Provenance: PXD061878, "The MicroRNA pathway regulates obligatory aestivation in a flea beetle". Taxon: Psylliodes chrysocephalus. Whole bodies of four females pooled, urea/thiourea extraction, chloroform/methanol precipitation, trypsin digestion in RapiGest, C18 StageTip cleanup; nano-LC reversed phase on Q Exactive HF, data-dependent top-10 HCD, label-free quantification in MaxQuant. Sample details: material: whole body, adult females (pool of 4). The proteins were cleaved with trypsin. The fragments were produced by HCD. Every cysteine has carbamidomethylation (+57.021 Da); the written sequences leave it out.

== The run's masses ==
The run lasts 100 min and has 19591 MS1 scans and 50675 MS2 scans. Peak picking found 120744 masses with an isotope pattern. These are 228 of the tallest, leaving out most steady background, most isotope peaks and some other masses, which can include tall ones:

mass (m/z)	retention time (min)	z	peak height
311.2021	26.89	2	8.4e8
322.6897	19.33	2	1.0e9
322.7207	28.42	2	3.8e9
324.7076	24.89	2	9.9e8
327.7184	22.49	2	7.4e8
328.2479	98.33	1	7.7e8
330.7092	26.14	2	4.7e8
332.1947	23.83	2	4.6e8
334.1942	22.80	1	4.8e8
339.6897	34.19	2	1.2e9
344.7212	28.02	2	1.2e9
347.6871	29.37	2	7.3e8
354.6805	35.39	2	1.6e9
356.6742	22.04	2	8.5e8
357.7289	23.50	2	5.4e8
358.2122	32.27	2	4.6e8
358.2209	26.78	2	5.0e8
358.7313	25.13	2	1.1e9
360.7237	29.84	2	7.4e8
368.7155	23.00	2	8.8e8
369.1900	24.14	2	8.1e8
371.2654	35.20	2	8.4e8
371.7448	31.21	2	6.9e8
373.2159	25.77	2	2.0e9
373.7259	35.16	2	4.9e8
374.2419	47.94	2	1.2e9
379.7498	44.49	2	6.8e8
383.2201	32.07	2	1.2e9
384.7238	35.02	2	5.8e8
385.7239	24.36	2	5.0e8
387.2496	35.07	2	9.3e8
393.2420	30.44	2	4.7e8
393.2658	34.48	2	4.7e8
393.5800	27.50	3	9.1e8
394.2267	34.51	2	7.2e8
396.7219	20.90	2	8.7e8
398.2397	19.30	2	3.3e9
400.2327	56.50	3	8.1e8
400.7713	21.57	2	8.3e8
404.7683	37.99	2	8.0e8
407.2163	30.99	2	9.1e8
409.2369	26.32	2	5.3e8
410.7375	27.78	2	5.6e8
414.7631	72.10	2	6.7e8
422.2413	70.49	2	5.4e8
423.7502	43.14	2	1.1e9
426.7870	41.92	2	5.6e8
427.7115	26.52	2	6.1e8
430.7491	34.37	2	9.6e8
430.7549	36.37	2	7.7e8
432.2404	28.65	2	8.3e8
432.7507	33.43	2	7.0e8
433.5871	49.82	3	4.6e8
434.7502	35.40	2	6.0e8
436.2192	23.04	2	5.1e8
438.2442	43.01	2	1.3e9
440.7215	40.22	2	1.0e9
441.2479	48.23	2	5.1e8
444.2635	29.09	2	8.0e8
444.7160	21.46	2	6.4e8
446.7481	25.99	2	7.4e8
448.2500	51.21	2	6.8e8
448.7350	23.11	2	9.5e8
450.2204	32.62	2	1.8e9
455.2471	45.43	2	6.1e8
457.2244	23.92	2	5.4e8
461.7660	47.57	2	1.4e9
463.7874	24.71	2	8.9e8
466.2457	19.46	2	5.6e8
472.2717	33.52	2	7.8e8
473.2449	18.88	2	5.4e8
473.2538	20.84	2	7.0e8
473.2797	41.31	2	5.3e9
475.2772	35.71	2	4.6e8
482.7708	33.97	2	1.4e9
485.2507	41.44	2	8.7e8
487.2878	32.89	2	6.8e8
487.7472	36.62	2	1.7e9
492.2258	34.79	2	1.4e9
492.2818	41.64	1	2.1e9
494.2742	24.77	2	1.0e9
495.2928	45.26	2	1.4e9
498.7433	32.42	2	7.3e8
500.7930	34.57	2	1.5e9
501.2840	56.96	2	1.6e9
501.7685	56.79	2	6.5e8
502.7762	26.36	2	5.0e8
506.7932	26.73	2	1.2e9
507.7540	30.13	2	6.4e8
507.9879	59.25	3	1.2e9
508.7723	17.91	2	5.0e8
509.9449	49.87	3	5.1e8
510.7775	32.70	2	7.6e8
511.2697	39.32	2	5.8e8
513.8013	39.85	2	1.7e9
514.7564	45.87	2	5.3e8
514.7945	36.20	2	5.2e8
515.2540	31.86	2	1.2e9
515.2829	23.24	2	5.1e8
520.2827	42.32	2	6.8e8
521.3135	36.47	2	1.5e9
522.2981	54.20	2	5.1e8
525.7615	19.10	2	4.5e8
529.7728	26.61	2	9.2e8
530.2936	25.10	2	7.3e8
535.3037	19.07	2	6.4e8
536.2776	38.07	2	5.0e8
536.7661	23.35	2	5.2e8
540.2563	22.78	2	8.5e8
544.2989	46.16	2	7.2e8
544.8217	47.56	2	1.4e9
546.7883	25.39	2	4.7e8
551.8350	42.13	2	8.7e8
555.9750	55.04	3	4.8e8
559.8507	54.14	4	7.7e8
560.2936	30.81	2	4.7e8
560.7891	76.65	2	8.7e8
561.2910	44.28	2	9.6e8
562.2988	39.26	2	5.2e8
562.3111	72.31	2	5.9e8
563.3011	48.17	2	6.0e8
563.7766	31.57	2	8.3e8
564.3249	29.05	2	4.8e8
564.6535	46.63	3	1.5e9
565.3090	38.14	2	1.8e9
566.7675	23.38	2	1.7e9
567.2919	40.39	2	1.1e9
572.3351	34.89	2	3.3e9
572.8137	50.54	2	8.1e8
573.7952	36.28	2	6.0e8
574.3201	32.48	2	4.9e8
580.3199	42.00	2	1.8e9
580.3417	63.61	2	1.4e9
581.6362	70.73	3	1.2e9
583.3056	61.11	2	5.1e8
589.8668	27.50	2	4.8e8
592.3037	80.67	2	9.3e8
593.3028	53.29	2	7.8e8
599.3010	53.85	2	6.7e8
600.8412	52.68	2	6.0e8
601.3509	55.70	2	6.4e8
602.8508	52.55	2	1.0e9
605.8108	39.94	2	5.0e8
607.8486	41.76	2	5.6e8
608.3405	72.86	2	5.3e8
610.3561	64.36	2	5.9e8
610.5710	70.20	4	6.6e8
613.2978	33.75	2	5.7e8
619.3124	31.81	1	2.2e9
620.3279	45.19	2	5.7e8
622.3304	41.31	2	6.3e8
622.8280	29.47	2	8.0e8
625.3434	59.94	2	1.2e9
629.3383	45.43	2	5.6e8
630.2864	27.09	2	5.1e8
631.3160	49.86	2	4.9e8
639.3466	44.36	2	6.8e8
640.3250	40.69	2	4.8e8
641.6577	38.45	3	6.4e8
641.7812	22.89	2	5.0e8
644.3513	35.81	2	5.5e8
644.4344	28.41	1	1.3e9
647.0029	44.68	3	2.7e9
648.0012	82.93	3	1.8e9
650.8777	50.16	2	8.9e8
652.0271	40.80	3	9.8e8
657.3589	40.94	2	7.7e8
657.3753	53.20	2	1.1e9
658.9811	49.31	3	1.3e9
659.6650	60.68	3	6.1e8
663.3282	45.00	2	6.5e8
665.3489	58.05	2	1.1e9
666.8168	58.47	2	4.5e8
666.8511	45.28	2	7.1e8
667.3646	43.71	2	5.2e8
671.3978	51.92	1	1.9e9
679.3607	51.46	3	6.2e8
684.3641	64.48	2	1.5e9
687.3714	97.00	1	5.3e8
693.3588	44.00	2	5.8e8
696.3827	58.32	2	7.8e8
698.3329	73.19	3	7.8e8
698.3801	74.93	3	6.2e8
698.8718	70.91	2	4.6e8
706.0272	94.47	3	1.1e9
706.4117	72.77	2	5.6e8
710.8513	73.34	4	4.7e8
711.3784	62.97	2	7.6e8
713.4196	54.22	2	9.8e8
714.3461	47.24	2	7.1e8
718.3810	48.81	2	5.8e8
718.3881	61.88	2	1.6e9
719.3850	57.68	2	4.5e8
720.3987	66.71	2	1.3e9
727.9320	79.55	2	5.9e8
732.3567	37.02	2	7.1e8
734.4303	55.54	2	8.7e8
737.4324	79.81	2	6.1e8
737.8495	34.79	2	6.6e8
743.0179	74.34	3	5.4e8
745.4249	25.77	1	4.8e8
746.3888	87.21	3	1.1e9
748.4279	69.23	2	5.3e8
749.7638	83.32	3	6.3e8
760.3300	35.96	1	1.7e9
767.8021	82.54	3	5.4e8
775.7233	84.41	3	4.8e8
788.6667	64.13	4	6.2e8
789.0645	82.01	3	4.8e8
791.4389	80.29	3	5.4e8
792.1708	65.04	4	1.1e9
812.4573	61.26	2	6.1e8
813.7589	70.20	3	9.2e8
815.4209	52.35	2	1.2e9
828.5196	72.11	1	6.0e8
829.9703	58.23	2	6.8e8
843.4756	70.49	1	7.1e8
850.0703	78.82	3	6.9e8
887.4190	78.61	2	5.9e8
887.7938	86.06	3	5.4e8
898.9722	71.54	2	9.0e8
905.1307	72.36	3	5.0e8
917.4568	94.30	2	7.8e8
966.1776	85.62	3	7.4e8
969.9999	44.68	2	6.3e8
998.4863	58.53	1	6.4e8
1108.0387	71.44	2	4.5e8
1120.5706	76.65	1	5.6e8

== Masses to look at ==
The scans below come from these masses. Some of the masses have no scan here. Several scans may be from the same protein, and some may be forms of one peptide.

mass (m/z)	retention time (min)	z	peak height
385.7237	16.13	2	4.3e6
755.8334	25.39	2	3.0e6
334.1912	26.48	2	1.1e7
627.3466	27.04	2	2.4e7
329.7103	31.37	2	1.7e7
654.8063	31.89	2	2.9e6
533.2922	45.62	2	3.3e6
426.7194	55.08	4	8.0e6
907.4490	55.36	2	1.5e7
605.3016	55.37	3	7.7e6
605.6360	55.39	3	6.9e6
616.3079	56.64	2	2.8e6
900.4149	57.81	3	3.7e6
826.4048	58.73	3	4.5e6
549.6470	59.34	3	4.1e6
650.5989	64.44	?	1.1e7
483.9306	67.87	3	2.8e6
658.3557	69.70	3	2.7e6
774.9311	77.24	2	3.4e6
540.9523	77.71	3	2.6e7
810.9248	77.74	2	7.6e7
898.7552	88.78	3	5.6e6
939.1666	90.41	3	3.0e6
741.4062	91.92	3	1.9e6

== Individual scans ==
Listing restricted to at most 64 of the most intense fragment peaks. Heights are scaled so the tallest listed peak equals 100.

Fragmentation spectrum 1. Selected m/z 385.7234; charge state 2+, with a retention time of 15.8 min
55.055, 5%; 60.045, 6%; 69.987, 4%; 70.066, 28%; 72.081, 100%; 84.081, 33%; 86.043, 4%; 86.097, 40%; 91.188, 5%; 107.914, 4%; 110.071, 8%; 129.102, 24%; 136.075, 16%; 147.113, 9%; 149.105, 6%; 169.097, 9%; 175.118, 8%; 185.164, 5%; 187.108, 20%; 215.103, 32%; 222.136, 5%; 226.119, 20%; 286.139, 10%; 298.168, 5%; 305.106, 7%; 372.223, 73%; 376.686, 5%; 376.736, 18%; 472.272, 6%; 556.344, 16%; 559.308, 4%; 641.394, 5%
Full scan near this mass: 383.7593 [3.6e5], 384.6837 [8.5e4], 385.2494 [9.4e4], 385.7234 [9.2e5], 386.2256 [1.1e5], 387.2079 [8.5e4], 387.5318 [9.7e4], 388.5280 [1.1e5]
Annotation: 70.07 (immonium P); 72.08 (immonium V); 84.08 (immonium K-NH3); 86.10 (immonium L/I); 129.10 (y(1)-H2O); 147.11 (y(1)); 187.11 (a(2)); 215.10 (b(2)); 226.12 (internal PQ); 286.14 (b(3)); 372.22 (y(3)); 556.34 (y(5))
ID: VDAIPQK 0.40 / none of these 0.60

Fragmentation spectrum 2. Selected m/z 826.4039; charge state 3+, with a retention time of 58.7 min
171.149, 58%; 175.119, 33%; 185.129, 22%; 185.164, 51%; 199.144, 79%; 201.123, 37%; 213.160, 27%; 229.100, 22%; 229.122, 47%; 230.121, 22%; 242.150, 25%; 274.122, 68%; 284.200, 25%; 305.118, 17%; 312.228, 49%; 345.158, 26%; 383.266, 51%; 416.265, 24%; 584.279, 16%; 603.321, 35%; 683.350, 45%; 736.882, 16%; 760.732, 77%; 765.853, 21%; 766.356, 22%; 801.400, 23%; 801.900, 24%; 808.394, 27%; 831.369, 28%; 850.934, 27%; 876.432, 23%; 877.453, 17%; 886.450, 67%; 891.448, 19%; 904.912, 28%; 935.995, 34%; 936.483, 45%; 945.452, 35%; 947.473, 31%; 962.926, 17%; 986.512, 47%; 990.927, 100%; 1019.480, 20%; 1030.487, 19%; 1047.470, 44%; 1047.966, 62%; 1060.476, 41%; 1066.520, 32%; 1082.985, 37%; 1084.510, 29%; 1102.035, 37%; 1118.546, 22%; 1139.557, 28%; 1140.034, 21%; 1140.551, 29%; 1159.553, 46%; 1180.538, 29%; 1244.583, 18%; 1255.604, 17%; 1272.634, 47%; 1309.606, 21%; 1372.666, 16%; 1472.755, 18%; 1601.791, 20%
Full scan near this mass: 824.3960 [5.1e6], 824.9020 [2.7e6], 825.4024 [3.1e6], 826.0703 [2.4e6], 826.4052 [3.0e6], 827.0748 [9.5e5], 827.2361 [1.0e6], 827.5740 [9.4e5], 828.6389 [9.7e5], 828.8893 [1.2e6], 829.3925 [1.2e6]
Annotation: 175.12 (y(1)); 274.12 (b(3)); 312.23 (internal VIV); 345.16 (b(4)); 416.27 (y(3)); 736.88 (y(12)^2); 801.40 (y(13)^2); 801.90 (y(13)^2 M+1); 808.39 (y(6)); 850.93 (y(14)^2); 877.45 (y(15)-H2O^2); 886.45 (y(15)^2); 936.00 (y(16)^2); 945.45 (y(7)); 986.51 (y(17)^2); 1060.48 (y(8)); 1066.52 (y(18)^2); 1102.04 (y(19)^2); 1159.55 (y(9)); 1255.60 (y(10)-NH3); 1272.63 (y(10)); 1472.76 (y(12)); 1601.79 (y(13))
ID: AAMACTVAVETVIVDHYNDQLR isolated at M+1 0.99

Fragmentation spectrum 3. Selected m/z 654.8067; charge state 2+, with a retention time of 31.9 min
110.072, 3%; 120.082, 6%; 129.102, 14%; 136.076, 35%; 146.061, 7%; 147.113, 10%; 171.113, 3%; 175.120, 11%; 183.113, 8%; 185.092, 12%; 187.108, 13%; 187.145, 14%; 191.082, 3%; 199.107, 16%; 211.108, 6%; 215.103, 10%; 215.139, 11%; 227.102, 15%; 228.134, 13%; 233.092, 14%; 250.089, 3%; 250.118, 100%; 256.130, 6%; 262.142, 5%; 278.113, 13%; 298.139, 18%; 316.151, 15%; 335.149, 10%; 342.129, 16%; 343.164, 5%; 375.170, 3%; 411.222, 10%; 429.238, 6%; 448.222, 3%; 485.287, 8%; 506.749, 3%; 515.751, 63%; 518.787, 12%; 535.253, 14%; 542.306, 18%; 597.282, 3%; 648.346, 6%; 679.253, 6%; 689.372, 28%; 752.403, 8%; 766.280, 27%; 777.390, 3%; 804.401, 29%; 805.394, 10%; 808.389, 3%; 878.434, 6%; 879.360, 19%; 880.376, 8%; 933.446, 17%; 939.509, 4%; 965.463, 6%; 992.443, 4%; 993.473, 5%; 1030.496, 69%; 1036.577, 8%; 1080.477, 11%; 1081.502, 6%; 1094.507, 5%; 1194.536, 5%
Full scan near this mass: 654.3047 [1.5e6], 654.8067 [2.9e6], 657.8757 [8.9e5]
Annotation: 129.10 (y(1)-H2O); 147.11 (y(1)); 211.11 (b(2)-NH3); 228.13 (b(2)); 262.14 (y(2)); 343.16 (b(3)); 448.22 (y(3)); 535.25 (y(4)); 648.35 (y(5)); 777.39 (y(6)); 878.43 (y(7)); 965.46 (y(8)); 1080.48 (y(9)); 1194.54 (y(10))
ID: LNDSTEISWDK isolated at M+1 0.90

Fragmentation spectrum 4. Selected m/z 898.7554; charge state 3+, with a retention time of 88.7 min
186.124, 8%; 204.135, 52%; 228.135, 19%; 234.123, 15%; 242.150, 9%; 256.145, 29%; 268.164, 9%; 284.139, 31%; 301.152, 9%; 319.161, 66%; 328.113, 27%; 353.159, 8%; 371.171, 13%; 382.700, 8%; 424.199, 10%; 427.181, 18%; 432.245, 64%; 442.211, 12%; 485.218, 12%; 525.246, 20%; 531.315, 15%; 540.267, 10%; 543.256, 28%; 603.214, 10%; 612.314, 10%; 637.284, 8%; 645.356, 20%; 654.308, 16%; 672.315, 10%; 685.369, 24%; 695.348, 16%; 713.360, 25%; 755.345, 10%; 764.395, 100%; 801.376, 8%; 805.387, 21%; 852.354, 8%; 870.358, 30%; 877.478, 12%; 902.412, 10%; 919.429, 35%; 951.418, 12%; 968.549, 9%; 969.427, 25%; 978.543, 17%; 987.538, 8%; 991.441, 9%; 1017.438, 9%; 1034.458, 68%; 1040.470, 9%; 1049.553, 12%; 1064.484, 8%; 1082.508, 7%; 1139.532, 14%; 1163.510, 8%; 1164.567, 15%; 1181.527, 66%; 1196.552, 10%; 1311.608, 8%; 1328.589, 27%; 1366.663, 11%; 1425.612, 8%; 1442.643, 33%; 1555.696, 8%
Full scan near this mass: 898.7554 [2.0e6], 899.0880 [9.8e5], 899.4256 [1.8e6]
Annotation: 186.12 (y(2)-H2O); 204.14 (y(2)); 228.14 (internal LN); 256.15 (internal PW-CO); 268.16 (b(3)); 284.14 (internal PW); 301.15 (y(3)-H2O); 319.16 (y(3)); 328.11 (internal PDD); 353.16 (internal PWS-H2O); 371.17 (internal PWS); 427.18 (internal PDDV); 432.25 (y(4)); 442.21 (internal PWSA); 531.32 (y(5)); 540.27 (internal PDDVL); 543.26 (internal PWSAT); 612.31 (b(6)); 645.36 (y(6)); 654.31 (internal PDDVLN); 685.37 (a(7)); 695.35 (b(7)-H2O); 713.36 (b(7)); 805.39 (y(7)); 902.41 (y(8)-NH3); 919.43 (y(8)); 991.44 (y(17)^2); 1017.44 (y(9)-NH3); 1034.46 (y(9)); 1040.47 (b(10)); 1139.53 (b(11)); 1163.51 (y(10)-H2O); 1181.53 (y(10)); 1328.59 (y(11)); 1366.66 (b(13)); 1425.61 (y(12)-NH3); 1442.64 (y(12))
ID: GLPWSATPDDVLNFFDNCNVLDGK 0.99

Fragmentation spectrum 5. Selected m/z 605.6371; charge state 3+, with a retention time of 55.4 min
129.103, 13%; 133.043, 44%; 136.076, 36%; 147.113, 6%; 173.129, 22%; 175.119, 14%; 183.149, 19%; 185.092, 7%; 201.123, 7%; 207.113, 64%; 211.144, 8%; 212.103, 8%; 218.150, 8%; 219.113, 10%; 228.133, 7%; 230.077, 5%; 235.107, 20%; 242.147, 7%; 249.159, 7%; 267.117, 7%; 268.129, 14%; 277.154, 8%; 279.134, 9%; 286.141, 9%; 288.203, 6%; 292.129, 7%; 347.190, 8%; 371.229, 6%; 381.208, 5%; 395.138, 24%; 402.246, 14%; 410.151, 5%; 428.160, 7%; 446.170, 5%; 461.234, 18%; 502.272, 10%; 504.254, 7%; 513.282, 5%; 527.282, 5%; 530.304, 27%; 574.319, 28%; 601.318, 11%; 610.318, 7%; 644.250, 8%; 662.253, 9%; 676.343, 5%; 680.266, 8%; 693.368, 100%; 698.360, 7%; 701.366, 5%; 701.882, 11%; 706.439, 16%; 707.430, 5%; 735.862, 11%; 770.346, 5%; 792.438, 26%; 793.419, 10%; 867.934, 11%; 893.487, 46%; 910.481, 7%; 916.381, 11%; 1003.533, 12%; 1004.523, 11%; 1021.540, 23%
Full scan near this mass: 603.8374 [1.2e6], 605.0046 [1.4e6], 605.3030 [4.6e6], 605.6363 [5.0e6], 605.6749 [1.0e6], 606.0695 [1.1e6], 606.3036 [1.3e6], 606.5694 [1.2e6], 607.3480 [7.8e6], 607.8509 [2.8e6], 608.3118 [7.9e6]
Annotation: 133.04 (immonium C(cam)); 136.08 (immonium Y); 173.13 (internal TV-CO); 175.12 (y(1)); 185.09 (internal PS); 201.12 (internal TV); 207.11 (a(2)); 228.13 (internal NL); 235.11 (b(2)); 242.15 (internal IQ); 268.13 (internal PST-H2O); 286.14 (internal PST); 288.20 (y(2)); 292.13 (internal YQ); 347.19 (y(5)^2); 395.14 (b(3)); 402.25 (y(3)); 446.17 (internal CPST); 502.27 (y(8)-H2O^2); 513.28 (y(4)-NH3); 527.28 (internal PSTIQ); 530.30 (y(4)); 676.34 (y(5)-NH3); 680.27 (b(6)); 693.37 (y(5)); 792.44 (y(6)); 893.49 (y(7)); 1003.53 (y(8)-H2O); 1004.52 (y(8)-NH3); 1021.54 (y(8))
ID: SFCPSTIQTVYQNLR isolated at M+1 0.99

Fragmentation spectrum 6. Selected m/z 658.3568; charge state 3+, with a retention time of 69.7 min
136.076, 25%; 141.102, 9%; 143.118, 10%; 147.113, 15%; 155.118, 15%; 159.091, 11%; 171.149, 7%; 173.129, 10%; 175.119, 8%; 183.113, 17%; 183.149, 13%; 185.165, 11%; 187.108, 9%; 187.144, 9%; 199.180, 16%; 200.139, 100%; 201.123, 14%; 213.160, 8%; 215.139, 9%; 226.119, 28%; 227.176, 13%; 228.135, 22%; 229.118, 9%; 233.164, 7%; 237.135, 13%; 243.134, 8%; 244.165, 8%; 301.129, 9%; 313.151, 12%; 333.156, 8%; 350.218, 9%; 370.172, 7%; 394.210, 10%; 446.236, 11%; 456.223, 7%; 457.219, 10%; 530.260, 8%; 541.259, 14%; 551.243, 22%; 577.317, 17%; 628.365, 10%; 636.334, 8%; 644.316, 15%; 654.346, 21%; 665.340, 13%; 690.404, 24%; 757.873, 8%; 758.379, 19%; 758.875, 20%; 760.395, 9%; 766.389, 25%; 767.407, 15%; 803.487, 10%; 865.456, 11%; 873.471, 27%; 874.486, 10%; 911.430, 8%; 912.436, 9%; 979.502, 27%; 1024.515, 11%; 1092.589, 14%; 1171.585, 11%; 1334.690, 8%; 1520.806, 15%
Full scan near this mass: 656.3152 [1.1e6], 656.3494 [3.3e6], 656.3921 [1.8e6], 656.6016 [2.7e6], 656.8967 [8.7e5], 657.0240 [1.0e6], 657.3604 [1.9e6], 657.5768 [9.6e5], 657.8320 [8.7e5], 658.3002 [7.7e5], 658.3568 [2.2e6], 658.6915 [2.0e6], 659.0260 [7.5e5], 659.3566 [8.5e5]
Annotation: 147.11 (y(1)); 200.14 (a(2)); 228.14 (b(2)); 313.15 (internal PQS); 541.26 (internal PQSVE); 654.35 (internal PQSVEL); 665.34 (y(5)); 766.39 (y(6)); 865.46 (y(7)); 873.47 (y(15)^2); 979.50 (y(8)); 1092.59 (y(9)); 1520.81 (y(13))
ID: NIPQSVELINVTSFFHK 0.99
Probably mixed in: IPHLVYGDEFLLTELSK (3+, m/z 658.69): 577.32 (y(5)); 690.40 (y(6)); 803.49 (y(7)); 1024.52 (b(9)); 1171.59 (b(10))

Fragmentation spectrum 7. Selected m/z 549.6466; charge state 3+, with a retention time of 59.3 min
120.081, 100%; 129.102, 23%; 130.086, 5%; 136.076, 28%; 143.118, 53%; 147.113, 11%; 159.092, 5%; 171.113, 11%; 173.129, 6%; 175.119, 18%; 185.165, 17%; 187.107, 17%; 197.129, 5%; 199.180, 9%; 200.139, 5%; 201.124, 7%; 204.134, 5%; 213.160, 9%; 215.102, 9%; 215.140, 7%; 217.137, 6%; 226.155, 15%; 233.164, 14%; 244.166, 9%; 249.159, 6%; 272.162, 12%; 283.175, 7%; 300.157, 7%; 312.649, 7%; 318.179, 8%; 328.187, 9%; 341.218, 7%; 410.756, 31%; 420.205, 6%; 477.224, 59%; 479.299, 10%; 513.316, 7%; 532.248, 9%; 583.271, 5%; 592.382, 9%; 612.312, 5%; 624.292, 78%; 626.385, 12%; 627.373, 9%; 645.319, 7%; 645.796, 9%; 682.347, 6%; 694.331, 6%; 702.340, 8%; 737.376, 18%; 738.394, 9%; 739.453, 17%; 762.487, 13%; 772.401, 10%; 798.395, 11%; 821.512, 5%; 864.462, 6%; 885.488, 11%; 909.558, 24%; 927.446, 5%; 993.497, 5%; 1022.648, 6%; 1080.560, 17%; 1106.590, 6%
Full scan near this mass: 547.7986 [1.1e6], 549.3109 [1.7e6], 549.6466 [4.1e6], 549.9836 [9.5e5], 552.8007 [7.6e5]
Annotation: 120.08 (immonium F); 143.12 (a(2)); 171.11 (b(2)); 175.12 (y(1)); 197.13 (internal PV); 226.16 (internal PK); 283.18 (internal GPK); 312.65 (y(5)^2); 318.18 (internal LFG); 341.22 (b(4)); 420.21 (y(3)); 477.22 (y(4)); 624.29 (y(5)); 737.38 (y(6)); 762.49 (b(8)); 909.56 (b(9)); 1022.65 (b(10)); 1080.56 (y(9))
ID: GILGPKPVFLFGNMR isolated at M+1 0.99

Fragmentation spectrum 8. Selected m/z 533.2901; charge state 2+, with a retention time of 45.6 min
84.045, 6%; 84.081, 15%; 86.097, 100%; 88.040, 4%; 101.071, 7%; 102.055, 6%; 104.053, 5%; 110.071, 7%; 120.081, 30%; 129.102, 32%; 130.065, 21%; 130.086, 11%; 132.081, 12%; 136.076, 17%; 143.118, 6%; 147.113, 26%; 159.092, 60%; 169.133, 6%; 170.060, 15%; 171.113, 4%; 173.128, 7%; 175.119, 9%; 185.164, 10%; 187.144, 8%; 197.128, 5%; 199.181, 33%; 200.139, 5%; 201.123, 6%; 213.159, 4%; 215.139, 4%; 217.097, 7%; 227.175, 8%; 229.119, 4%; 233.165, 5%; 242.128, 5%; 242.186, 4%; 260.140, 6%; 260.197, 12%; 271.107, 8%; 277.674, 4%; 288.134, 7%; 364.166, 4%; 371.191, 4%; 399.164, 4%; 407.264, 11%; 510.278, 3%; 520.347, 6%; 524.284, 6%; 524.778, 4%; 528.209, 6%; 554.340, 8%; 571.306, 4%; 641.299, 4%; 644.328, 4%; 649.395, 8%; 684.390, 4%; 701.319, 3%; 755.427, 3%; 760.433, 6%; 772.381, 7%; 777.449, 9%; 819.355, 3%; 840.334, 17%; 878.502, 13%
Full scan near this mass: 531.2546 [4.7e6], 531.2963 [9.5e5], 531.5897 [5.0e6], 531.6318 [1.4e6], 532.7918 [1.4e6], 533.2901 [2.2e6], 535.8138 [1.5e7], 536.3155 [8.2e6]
Annotation: 84.05 (immonium E-H2O); 84.08 (immonium K-NH3); 86.10 (immonium L/I); 101.07 (immonium Q); 102.06 (immonium E); 120.08 (immonium F); 129.10 (y(1)-H2O); 130.09 (y(1)-NH3); 147.11 (y(1)); 159.09 (immonium W); 242.19 (y(2)-H2O); 260.14 (a(2)); 260.20 (y(2)); 288.13 (b(2)); 371.19 (internal QEL); 399.16 (b(3)-NH3); 407.26 (y(3)); 520.35 (y(4)); 524.28 (p-NH3^2); 528.21 (b(4)-NH3); 641.30 (b(5)-NH3); 649.40 (y(5)); 760.43 (y(6)-NH3); 777.45 (y(6)); 878.50 (y(7))
ID: WTQELFLK isolated at M+1 0.90

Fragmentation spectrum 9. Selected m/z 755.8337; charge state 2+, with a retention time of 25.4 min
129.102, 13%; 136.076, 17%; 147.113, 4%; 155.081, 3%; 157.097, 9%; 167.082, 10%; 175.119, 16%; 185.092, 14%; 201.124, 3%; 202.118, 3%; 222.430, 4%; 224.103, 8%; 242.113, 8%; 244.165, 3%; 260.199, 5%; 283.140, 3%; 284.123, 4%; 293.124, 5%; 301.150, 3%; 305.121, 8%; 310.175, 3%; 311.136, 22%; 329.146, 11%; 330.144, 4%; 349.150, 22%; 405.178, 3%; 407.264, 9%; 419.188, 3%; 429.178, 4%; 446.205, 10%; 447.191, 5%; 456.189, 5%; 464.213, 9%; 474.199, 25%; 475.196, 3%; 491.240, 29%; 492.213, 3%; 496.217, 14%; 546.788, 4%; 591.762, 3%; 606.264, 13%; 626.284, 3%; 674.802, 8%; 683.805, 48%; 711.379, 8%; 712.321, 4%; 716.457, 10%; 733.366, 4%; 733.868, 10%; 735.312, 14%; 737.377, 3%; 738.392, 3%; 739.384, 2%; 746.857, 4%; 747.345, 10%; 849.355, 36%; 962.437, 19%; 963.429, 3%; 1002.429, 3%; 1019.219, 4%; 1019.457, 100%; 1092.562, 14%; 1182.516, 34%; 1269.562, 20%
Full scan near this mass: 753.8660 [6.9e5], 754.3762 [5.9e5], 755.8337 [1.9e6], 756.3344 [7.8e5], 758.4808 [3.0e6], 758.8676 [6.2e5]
Annotation: 136.08 (immonium Y); 155.08 (internal GP); 157.10 (internal PS-CO); 167.08 (internal PS-H2O); 175.12 (y(1)); 185.09 (internal PS); 224.10 (b(3)-H2O); 242.11 (b(3)); 301.15 (a(4)); 311.14 (b(4)-H2O); 329.15 (b(4)); 405.18 (internal GPSY); 464.21 (a(5)); 474.20 (b(5)-H2O); 491.24 (y(4)); 492.21 (b(5)); 591.76 (y(10)^2); 606.26 (y(5)); 626.28 (y(11)-H2O^2); 674.80 (y(12)-H2O^2); 683.81 (y(12)^2); 712.32 (y(13)^2); 735.31 (y(6)); 849.36 (y(7)); 962.44 (y(8)); 1002.43 (b(10)-H2O); 1019.46 (y(9)); 1182.52 (y(10)); 1269.56 (y(11))
ID: SGPSYGLNEDGCVR 0.99

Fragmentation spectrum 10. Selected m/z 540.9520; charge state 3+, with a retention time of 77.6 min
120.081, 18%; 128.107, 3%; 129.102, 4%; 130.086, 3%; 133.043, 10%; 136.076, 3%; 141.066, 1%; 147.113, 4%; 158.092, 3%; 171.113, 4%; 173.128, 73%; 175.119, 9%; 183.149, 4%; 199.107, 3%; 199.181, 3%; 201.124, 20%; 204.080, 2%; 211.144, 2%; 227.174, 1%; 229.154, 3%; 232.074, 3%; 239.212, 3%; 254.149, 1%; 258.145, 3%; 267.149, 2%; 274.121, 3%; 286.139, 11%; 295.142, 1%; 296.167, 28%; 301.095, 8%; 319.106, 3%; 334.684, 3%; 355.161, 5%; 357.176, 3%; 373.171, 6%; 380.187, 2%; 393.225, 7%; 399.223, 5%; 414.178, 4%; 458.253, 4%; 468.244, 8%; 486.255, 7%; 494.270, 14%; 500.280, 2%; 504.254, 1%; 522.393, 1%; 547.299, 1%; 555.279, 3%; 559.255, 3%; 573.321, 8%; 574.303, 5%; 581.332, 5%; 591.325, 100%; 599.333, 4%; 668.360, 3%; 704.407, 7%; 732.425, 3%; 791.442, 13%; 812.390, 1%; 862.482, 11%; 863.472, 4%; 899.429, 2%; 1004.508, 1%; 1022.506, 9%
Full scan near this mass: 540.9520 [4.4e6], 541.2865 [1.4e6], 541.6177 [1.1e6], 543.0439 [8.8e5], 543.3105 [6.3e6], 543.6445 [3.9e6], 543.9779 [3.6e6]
Annotation: 120.08 (immonium F); 133.04 (immonium C(cam)); 158.09 (y(1)-NH3); 171.11 (internal IG); 173.13 (a(2)); 175.12 (y(1)); 183.15 (internal LP-CO); 199.11 (internal PT); 199.18 (internal IL-CO); 201.12 (b(2)); 204.08 (internal CA-CO); 211.14 (internal LP); 227.17 (internal IL); 232.07 (internal CA); 258.15 (b(3)); 274.12 (internal LC); 286.14 (internal IGD); 296.17 (y(5)^2); 301.10 (internal CAS-H2O); 319.11 (internal CAS); 355.16 (b(4)-H2O); 373.17 (b(4)); 393.23 (y(3)); 399.22 (internal IGDI); 468.24 (b(5)-H2O); 486.26 (b(5)); 494.27 (y(4)); 574.30 (y(5)-NH3); 581.33 (b(6)-H2O); 591.33 (y(5)); 704.41 (y(6)); 791.44 (y(7)); 812.39 (b(8)-H2O); 862.48 (y(8)); 899.43 (b(9)-H2O); 1022.51 (y(9))
ID: SIGDILCASLPTFAR 0.99

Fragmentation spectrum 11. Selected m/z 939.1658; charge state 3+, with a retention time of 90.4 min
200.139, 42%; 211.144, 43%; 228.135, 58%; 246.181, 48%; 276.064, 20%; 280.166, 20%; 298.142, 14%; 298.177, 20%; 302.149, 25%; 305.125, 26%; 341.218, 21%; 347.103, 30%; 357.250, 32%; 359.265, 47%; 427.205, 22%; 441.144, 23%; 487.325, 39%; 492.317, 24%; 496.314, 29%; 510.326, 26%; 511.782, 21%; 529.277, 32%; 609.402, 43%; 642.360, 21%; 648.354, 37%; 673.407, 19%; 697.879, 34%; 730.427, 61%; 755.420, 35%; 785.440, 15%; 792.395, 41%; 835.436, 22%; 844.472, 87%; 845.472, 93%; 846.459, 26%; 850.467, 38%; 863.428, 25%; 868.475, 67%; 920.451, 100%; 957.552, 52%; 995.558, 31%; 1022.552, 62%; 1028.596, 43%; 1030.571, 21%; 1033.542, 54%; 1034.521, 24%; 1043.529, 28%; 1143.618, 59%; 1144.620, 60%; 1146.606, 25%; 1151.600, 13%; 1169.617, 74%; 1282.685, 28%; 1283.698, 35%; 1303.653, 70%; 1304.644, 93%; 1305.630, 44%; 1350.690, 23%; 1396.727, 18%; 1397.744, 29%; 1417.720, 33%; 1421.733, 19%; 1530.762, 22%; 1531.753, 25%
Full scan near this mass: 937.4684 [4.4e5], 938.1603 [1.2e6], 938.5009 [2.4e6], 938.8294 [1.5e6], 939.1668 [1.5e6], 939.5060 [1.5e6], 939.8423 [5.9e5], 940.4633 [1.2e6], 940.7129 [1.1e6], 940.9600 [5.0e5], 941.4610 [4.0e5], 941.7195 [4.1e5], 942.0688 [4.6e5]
Annotation: 648.35 (b(11)^2); 697.88 (b(12)^2); 785.44 (b(7)); 792.40 (y(8)); 835.44 (b(15)^2); 863.43 (y(9)); 920.45 (y(10)); 995.56 (b(9)); 1033.54 (y(11)); 1146.61 (y(12)); 1350.69 (y(14)); 1421.73 (y(15))
ID: VRPTVMTPIWNVAGFLLGAGTAMLGDK 0.90

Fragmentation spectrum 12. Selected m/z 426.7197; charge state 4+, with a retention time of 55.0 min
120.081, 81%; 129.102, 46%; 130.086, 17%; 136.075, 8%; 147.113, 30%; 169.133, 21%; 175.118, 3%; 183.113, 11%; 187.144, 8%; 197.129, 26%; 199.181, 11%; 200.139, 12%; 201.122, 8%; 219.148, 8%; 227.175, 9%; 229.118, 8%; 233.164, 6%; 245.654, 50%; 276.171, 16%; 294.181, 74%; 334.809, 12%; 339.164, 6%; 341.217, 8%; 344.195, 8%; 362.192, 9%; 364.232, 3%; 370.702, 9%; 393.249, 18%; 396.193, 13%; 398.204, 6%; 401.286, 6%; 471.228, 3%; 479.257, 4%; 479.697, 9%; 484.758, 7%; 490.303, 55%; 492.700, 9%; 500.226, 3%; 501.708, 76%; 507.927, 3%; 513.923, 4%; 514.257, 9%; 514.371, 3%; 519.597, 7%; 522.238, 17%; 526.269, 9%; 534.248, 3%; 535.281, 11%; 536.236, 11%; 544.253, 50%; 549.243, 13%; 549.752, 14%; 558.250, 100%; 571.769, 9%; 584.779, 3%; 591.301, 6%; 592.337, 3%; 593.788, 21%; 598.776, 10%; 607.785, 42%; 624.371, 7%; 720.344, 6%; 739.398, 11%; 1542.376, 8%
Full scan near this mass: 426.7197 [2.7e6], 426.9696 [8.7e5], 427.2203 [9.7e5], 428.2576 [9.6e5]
Annotation: 120.08 (immonium F); 129.10 (y(1)-H2O); 130.09 (y(1)-NH3); 147.11 (y(1)); 197.13 (y(3)^2); 245.65 (y(4)^2); 276.17 (b(2)); 294.18 (y(2)); 344.20 (internal PVF); 393.25 (y(3)); 484.76 (y(8)^2); 490.30 (y(4)); 492.70 (b(8)-H2O^2); 501.71 (b(8)^2); 519.60 (y(13)^3); 535.28 (y(9)^2); 549.24 (b(9)-H2O^2); 558.25 (b(9)^2); 598.78 (b(10)-H2O^2); 607.79 (b(10)^2)
ID: FKEETTIDLVPVFK plus a calcium ion in place of two protons (+37.947 Da), site not determined 0.90

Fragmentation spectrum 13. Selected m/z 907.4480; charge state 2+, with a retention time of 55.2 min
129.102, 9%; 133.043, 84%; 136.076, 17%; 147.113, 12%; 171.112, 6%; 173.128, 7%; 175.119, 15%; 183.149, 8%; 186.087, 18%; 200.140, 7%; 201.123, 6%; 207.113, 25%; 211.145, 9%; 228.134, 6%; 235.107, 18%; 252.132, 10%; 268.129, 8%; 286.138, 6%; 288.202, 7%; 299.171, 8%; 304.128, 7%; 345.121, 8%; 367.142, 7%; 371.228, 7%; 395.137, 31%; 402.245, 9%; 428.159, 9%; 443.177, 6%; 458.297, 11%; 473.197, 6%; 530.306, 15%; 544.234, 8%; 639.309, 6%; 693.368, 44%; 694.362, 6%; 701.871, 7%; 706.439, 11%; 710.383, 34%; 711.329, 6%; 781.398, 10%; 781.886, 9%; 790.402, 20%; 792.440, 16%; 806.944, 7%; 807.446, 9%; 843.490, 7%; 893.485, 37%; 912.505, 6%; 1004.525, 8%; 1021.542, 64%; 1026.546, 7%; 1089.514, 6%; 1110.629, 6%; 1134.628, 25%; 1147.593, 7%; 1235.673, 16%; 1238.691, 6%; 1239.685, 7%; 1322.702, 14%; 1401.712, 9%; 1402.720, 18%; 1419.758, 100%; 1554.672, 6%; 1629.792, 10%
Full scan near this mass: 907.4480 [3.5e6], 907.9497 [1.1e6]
Annotation: 133.04 (immonium C(cam)); 136.08 (immonium Y); 173.13 (internal TV-CO); 175.12 (y(1)); 200.14 (internal NL-CO); 201.12 (internal TV); 207.11 (a(2)); 228.13 (internal NL); 235.11 (b(2)); 268.13 (internal PST-H2O); 286.14 (internal PST); 288.20 (y(2)); 345.12 (internal CPS); 367.14 (a(3)); 395.14 (b(3)); 402.25 (y(3)); 530.31 (y(4)); 693.37 (y(5)); 701.87 (y(12)-NH3^2); 710.38 (y(12)^2); 781.40 (y(13)-H2O^2); 781.89 (y(13)-NH3^2); 790.40 (y(13)^2); 792.44 (y(6)); 893.49 (y(7)); 1004.53 (y(8)-NH3); 1021.54 (y(8)); 1134.63 (y(9)); 1235.67 (y(10)); 1322.70 (y(11)); 1402.72 (y(12)-NH3); 1419.76 (y(12))
ID: SFCPSTIQTVYQNLR 0.99

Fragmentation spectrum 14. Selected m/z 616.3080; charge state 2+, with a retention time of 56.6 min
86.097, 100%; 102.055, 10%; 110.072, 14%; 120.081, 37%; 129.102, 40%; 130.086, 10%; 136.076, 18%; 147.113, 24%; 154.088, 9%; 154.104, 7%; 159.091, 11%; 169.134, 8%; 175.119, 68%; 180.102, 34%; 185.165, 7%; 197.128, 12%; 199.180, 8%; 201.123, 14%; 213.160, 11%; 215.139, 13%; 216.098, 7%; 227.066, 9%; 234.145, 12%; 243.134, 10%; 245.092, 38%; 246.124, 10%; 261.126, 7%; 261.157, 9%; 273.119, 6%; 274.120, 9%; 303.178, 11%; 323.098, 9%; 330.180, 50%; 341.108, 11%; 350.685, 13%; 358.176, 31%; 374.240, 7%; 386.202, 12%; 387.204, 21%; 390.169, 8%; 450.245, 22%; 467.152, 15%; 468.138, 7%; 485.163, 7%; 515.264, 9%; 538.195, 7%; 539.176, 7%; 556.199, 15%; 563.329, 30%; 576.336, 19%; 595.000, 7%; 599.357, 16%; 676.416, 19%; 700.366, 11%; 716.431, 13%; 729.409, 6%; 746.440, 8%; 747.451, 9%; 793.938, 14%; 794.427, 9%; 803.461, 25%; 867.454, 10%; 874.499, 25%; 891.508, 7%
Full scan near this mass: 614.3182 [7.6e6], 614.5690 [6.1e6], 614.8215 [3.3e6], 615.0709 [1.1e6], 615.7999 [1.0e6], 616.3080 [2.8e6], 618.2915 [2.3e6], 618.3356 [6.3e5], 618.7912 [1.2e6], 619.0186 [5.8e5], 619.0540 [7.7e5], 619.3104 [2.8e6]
Annotation: 86.10 (immonium L/I); 102.06 (a(1)); 120.08 (immonium F); 175.12 (y(1)); 216.10 (internal SGA); 227.07 (b(2)); 303.18 (y(3)); 323.10 (b(3)-H2O); 341.11 (b(3)); 450.25 (y(4)); 467.15 (b(5)-H2O); 468.14 (b(5)-NH3); 485.16 (b(5)); 538.20 (b(6)-H2O); 539.18 (b(6)-NH3); 556.20 (b(6)); 563.33 (y(5)); 676.42 (y(6)); 747.45 (y(7)); 891.51 (y(9))
ID: EN[-17.0265]NSGAILFAGR 0.50 / ENN[-17.0265]SGAILFAGR 0.20 / none of these 0.30
The doubt is over which residue is modified.

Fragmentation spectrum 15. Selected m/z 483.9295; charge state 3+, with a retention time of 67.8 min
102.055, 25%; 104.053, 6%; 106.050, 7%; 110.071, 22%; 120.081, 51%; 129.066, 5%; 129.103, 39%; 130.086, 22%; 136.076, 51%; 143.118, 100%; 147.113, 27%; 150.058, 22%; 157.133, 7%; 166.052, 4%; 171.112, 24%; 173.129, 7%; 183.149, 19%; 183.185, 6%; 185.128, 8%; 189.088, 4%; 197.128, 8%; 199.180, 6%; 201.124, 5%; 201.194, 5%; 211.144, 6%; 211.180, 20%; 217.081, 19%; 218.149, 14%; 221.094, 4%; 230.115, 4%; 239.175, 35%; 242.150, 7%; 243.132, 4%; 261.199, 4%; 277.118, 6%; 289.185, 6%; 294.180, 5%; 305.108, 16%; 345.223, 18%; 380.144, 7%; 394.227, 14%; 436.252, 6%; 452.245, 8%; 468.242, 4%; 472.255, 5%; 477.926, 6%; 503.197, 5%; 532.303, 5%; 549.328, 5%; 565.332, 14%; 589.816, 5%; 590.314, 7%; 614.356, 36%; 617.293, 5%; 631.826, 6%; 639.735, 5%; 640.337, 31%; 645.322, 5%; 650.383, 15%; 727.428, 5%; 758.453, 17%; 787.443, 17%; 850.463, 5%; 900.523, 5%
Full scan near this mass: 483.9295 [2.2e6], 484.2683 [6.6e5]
Annotation: 110.07 (immonium H); 120.08 (immonium F); 129.10 (y(1)-H2O); 130.09 (y(1)-NH3); 136.08 (immonium Y); 143.12 (a(2)); 147.11 (y(1)); 171.11 (b(2)); 189.09 (internal TD-CO); 201.12 (y(2)-NH3); 217.08 (internal TD); 218.15 (y(2)); 289.19 (y(3)); 380.14 (internal TDY); 394.23 (y(7)^2); 436.25 (y(4)); 477.93 (p-H2O^3); 532.30 (y(9)^2); 589.82 (y(10)^2); 590.31 (y(10)^2 M+1); 631.83 (y(11)-NH3^2); 640.34 (y(11)^2); 645.32 (b(6)-H2O); 650.38 (y(6)); 787.44 (y(7)); 900.52 (y(8))
ID: GLTDYLHTIFAAK 0.99

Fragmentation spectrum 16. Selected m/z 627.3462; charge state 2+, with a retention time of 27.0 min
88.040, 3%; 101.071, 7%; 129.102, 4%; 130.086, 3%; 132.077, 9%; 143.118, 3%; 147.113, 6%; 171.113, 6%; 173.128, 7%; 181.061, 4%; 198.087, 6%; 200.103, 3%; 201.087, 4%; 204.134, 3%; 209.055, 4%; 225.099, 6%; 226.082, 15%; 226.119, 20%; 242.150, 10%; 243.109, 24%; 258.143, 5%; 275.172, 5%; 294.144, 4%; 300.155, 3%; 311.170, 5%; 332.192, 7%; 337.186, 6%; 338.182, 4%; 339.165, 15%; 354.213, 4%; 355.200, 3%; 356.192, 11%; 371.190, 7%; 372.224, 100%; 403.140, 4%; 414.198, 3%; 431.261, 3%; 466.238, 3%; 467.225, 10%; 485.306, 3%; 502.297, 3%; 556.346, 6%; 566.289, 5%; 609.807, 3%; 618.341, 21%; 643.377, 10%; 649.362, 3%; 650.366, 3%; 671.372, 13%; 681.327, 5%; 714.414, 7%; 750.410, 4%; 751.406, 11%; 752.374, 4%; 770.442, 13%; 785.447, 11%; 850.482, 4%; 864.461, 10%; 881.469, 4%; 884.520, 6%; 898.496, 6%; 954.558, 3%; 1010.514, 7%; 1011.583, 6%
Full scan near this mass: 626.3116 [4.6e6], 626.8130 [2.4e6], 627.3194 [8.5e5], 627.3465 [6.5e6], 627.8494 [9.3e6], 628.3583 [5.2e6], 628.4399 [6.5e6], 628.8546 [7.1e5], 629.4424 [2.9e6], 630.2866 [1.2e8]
Annotation: 88.04 (immonium D); 101.07 (a(1)); 129.10 (y(1)-H2O); 130.09 (y(1)-NH3); 147.11 (y(1)); 225.10 (b(2)-H2O); 226.08 (b(2)-NH3); 226.12 (internal PQ); 242.15 (internal LQ); 243.11 (b(2)); 258.14 (y(2)-NH3); 275.17 (y(2)); 300.16 (internal DAI); 338.18 (b(3)-H2O); 339.17 (b(3)-NH3); 354.21 (y(3)-H2O); 355.20 (y(3)-NH3); 356.19 (b(3)); 372.22 (y(3)); 414.20 (internal QVDA); 466.24 (b(4)-H2O); 467.23 (b(4)-NH3); 485.31 (y(4)); 556.35 (y(5)); 566.29 (b(5)-NH3); 618.34 (p-H2O^2); 671.37 (y(6)); 681.33 (b(6)-NH3); 770.44 (y(7)); 864.46 (b(8)-H2O); 881.47 (y(8)-NH3); 898.50 (y(8)); 1011.58 (y(9))
ID: QNLQVDAIPQK 0.99

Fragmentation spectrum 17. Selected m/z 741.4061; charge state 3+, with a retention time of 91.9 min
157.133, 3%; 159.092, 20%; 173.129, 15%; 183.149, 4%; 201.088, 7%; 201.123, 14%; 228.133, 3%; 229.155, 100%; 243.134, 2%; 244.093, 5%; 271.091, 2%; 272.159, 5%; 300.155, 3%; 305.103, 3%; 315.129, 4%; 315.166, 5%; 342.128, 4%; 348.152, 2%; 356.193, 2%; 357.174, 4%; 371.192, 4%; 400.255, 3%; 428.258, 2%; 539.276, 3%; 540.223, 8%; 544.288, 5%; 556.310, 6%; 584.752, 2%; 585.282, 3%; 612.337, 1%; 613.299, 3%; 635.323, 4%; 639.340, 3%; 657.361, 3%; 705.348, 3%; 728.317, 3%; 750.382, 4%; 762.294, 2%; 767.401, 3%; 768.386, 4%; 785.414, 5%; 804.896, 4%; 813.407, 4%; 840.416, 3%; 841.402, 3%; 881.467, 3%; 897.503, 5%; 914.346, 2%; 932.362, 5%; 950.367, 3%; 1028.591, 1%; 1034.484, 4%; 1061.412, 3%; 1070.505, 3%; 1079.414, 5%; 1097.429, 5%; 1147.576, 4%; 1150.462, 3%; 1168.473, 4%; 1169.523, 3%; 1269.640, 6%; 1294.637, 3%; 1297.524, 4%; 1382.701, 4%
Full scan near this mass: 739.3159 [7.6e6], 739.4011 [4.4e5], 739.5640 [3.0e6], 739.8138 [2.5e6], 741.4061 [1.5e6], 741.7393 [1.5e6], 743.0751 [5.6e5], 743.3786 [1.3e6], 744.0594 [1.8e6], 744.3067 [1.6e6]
Annotation: 173.13 (a(2)); 201.12 (b(2)); 228.13 (internal NL); 229.16 (y(2)); 243.13 (internal EL); 244.09 (internal QD); 300.16 (internal DAL); 315.13 (internal QDA); 315.17 (b(3)); 356.19 (internal NLQ); 357.17 (internal LQD); 371.19 (internal QEL); 539.28 (b(5)-NH3); 556.31 (b(5)); 639.34 (b(6)-H2O); 657.36 (b(6)); 767.40 (b(7)-H2O); 768.39 (b(7)-NH3); 785.41 (b(7)); 881.47 (b(8)-NH3); 1269.64 (b(11))
ID: LSNLQTQLNQELQDALAIPI 0.90

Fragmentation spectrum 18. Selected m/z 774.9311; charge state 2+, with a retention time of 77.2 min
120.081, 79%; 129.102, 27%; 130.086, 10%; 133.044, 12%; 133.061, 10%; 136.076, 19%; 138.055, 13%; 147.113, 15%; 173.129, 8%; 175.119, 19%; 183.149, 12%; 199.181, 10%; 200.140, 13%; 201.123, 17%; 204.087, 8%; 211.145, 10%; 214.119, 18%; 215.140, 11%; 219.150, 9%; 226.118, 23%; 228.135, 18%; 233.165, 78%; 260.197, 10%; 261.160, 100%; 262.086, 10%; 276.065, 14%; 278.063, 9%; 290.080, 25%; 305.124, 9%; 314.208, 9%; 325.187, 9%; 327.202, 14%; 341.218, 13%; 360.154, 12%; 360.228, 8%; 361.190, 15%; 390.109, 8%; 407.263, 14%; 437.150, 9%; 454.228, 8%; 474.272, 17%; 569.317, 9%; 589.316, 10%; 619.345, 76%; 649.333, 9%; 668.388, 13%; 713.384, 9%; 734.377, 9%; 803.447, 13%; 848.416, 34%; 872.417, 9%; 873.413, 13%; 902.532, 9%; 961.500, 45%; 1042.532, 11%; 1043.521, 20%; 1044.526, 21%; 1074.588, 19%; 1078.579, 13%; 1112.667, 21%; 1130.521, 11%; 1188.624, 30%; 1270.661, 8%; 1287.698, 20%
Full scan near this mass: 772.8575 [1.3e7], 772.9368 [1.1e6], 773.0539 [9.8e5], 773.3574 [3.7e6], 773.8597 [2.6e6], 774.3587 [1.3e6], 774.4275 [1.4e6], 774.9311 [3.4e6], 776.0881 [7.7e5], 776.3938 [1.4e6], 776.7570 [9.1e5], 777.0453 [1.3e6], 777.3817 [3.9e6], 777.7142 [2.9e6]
Annotation: 120.08 (immonium F); 129.10 (y(1)-H2O); 130.09 (y(1)-NH3); 147.11 (y(1)); 200.14 (internal NL-CO); 214.12 (internal VN); 228.14 (internal NL); 233.17 (a(2)); 260.20 (y(2)); 261.16 (b(2)); 327.20 (internal VNL); 341.22 (internal NLL); 360.15 (internal PDF); 360.23 (b(3)); 361.19 (internal FVN); 407.26 (y(3)); 474.27 (b(4)); 619.35 (y(5)); 734.38 (y(6)); 848.42 (y(7)); 961.50 (y(8)); 1074.59 (y(9)); 1188.62 (y(10)); 1270.66 (b(11)-H2O); 1287.70 (y(11))
ID: IFVNLLNDPDFLK isolated at M+1 0.99

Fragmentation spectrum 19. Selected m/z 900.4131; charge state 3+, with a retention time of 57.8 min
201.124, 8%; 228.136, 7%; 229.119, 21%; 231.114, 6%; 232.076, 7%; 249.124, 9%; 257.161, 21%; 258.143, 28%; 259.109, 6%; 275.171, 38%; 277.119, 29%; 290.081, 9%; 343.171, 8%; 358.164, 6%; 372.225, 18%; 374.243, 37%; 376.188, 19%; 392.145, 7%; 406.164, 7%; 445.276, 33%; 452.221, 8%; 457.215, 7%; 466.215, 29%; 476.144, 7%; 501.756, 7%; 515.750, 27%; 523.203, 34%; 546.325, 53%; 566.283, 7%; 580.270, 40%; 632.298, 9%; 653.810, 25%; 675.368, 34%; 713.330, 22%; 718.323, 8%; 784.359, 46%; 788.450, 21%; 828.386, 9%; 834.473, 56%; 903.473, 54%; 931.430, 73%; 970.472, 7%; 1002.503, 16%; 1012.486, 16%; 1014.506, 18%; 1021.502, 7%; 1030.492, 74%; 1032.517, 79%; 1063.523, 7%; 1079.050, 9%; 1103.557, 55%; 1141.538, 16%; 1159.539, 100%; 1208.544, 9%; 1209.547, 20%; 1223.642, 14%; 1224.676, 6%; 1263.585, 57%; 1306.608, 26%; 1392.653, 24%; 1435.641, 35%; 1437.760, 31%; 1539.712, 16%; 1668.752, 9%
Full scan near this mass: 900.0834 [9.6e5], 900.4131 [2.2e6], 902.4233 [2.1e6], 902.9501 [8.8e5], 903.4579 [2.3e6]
Annotation: 201.12 (internal VE-CO); 229.12 (internal VE); 232.08 (internal CA); 249.12 (internal EF-CO); 257.16 (y(2)-H2O); 258.14 (y(2)-NH3); 259.11 (internal EF-H2O); 275.17 (y(2)); 277.12 (internal EF); 290.08 (internal EC); 343.17 (b(3)); 374.24 (y(3)); 376.19 (internal FVE); 445.28 (y(4)); 457.22 (b(9)-H2O^2); 466.22 (b(9)^2); 476.14 (internal CAED); 515.75 (b(10)^2); 546.33 (y(5)); 580.27 (b(11)^2); 632.30 (y(11)^2); 653.81 (b(12)^2); 675.37 (y(6)); 713.33 (b(7)); 718.32 (b(13)^2); 784.36 (b(8)); 788.45 (y(7)); 903.47 (y(8)); 931.43 (b(9)); 1002.50 (a(10)); 1012.49 (b(10)-H2O); 1014.51 (y(9)-H2O); 1030.49 (b(10)); 1032.52 (y(9)); 1103.56 (y(10)); 1141.54 (b(11)-H2O); 1159.54 (b(11)); 1263.59 (y(11)); 1306.61 (b(12)); 1392.65 (y(12)); 1435.64 (b(13)); 1539.71 (y(13)); 1668.75 (y(14))
ID: EGRPSGEAFVEFECAEDLETAVQK isolated at M+1 0.99

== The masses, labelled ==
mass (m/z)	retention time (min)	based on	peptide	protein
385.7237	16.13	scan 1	VDAIPQK (only a guess)	Serpin domain-containing protein (A0A9P0CSX8), if the peptide is right
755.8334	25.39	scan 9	SGPSYGLNEDGCVR	RRM domain-containing protein (A0A9P0D8Q2)
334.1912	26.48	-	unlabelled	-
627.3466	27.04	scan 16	QNLQVDAIPQK	Serpin domain-containing protein (A0A9P0CSX8)
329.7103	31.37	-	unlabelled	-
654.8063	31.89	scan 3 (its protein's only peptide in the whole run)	LNDSTEISWDK isolated at M+1	leucine--tRNA ligase (A0A9P0D2H4) (rests on one peptide)
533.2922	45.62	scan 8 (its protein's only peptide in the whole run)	WTQELFLK isolated at M+1	leucine--tRNA ligase (A0A9P0D2H4) (rests on one peptide)
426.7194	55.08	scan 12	FKEETTIDLVPVFK with a calcium ion in place of two protons (+37.947 Da) (unlocalised)	Serpin domain-containing protein (A0A9P0CSX8)
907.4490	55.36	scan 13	SFCPSTIQTVYQNLR	Saposin B-type domain-containing protein (A0A9P0G8F9)
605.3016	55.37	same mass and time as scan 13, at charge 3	SFCPSTIQTVYQNLR	Saposin B-type domain-containing protein (A0A9P0G8F9)
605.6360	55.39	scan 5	SFCPSTIQTVYQNLR isolated at M+1	Saposin B-type domain-containing protein (A0A9P0G8F9)
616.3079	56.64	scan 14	EN[-17.0265]NSGAILFAGR (uncertain)	Serpin domain-containing protein (A0A9P0CSX8), if the peptide is right
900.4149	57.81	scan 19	EGRPSGEAFVEFECAEDLETAVQK isolated at M+1	RRM domain-containing protein (A0A9P0D8Q2)
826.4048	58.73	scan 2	AAMACTVAVETVIVDHYNDQLR isolated at M+1	coq7
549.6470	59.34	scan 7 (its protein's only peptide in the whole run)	GILGPKPVFLFGNMR isolated at M+1	Cytochrome P450 (A0A9P0CIJ0) (rests on one peptide)
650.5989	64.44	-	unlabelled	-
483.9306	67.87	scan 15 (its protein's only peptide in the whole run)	GLTDYLHTIFAAK	SUN domain-containing protein (A0A9P0CPR2) (rests on one peptide)
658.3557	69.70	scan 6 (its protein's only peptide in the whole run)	NIPQSVELINVTSFFHK	Exocyst complex component 7 (A0A9P0CXV9) (rests on one peptide)
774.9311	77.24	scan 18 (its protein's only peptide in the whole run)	IFVNLLNDPDFLK isolated at M+1	SUN domain-containing protein (A0A9P0CPR2) (rests on one peptide)
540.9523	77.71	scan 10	SIGDILCASLPTFAR	Saposin B-type domain-containing protein (A0A9P0G8F9)
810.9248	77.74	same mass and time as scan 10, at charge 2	SIGDILCASLPTFAR	Saposin B-type domain-containing protein (A0A9P0G8F9)
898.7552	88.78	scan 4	GLPWSATPDDVLNFFDNCNVLDGK	RRM domain-containing protein (A0A9P0D8Q2)
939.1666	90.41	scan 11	VRPTVMTPIWNVAGFLLGAGTAMLGDK	coq7
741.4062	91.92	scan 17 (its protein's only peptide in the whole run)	LSNLQTQLNQELQDALAIPI	DNA-directed RNA polymerase II subunit RPB3 (A0A9P0G1Z0) (rests on one peptide)

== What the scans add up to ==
- Scans 2 and 11: 2 peptides of 5-demethoxyubiquinone hydroxylase, mitochondrial (coq7, A0A9P0D5C0). These scans cover residues 391-439 of its 501 residues.
- Scans 3 and 8: 2 peptides of leucine--tRNA ligase (PSYICH_LOCUS10291, A0A9P0D2H4). These scans cover residues 166-173 and 768-778 of its 879 residues.
- Scans 4, 9 and 19: 3 peptides of RRM domain-containing protein (PSYICH_LOCUS14638, A0A9P0D8Q2). These scans cover residues 18-41, 51-74 and 101-114 of its 384 residues.
- Scans 5, 10 and 13: 2 peptides of Saposin B-type domain-containing protein (PSYICH_LOCUS3014, A0A9P0G8F9). These scans cover residues 50-79 of its 99 residues.
- Scans 12 and 16: 2 peptides of Serpin domain-containing protein (PSYICH_LOCUS5974, A0A9P0CSX8). These scans cover residues 287-300 and 321-331 of its 389 residues. Scans 1 and 14 may belong here too.
- Scans 15 and 18: 2 peptides of SUN domain-containing protein (PSYICH_LOCUS7895, A0A9P0CPR2). These scans cover residues 437-449 and 453-465 of its 715 residues.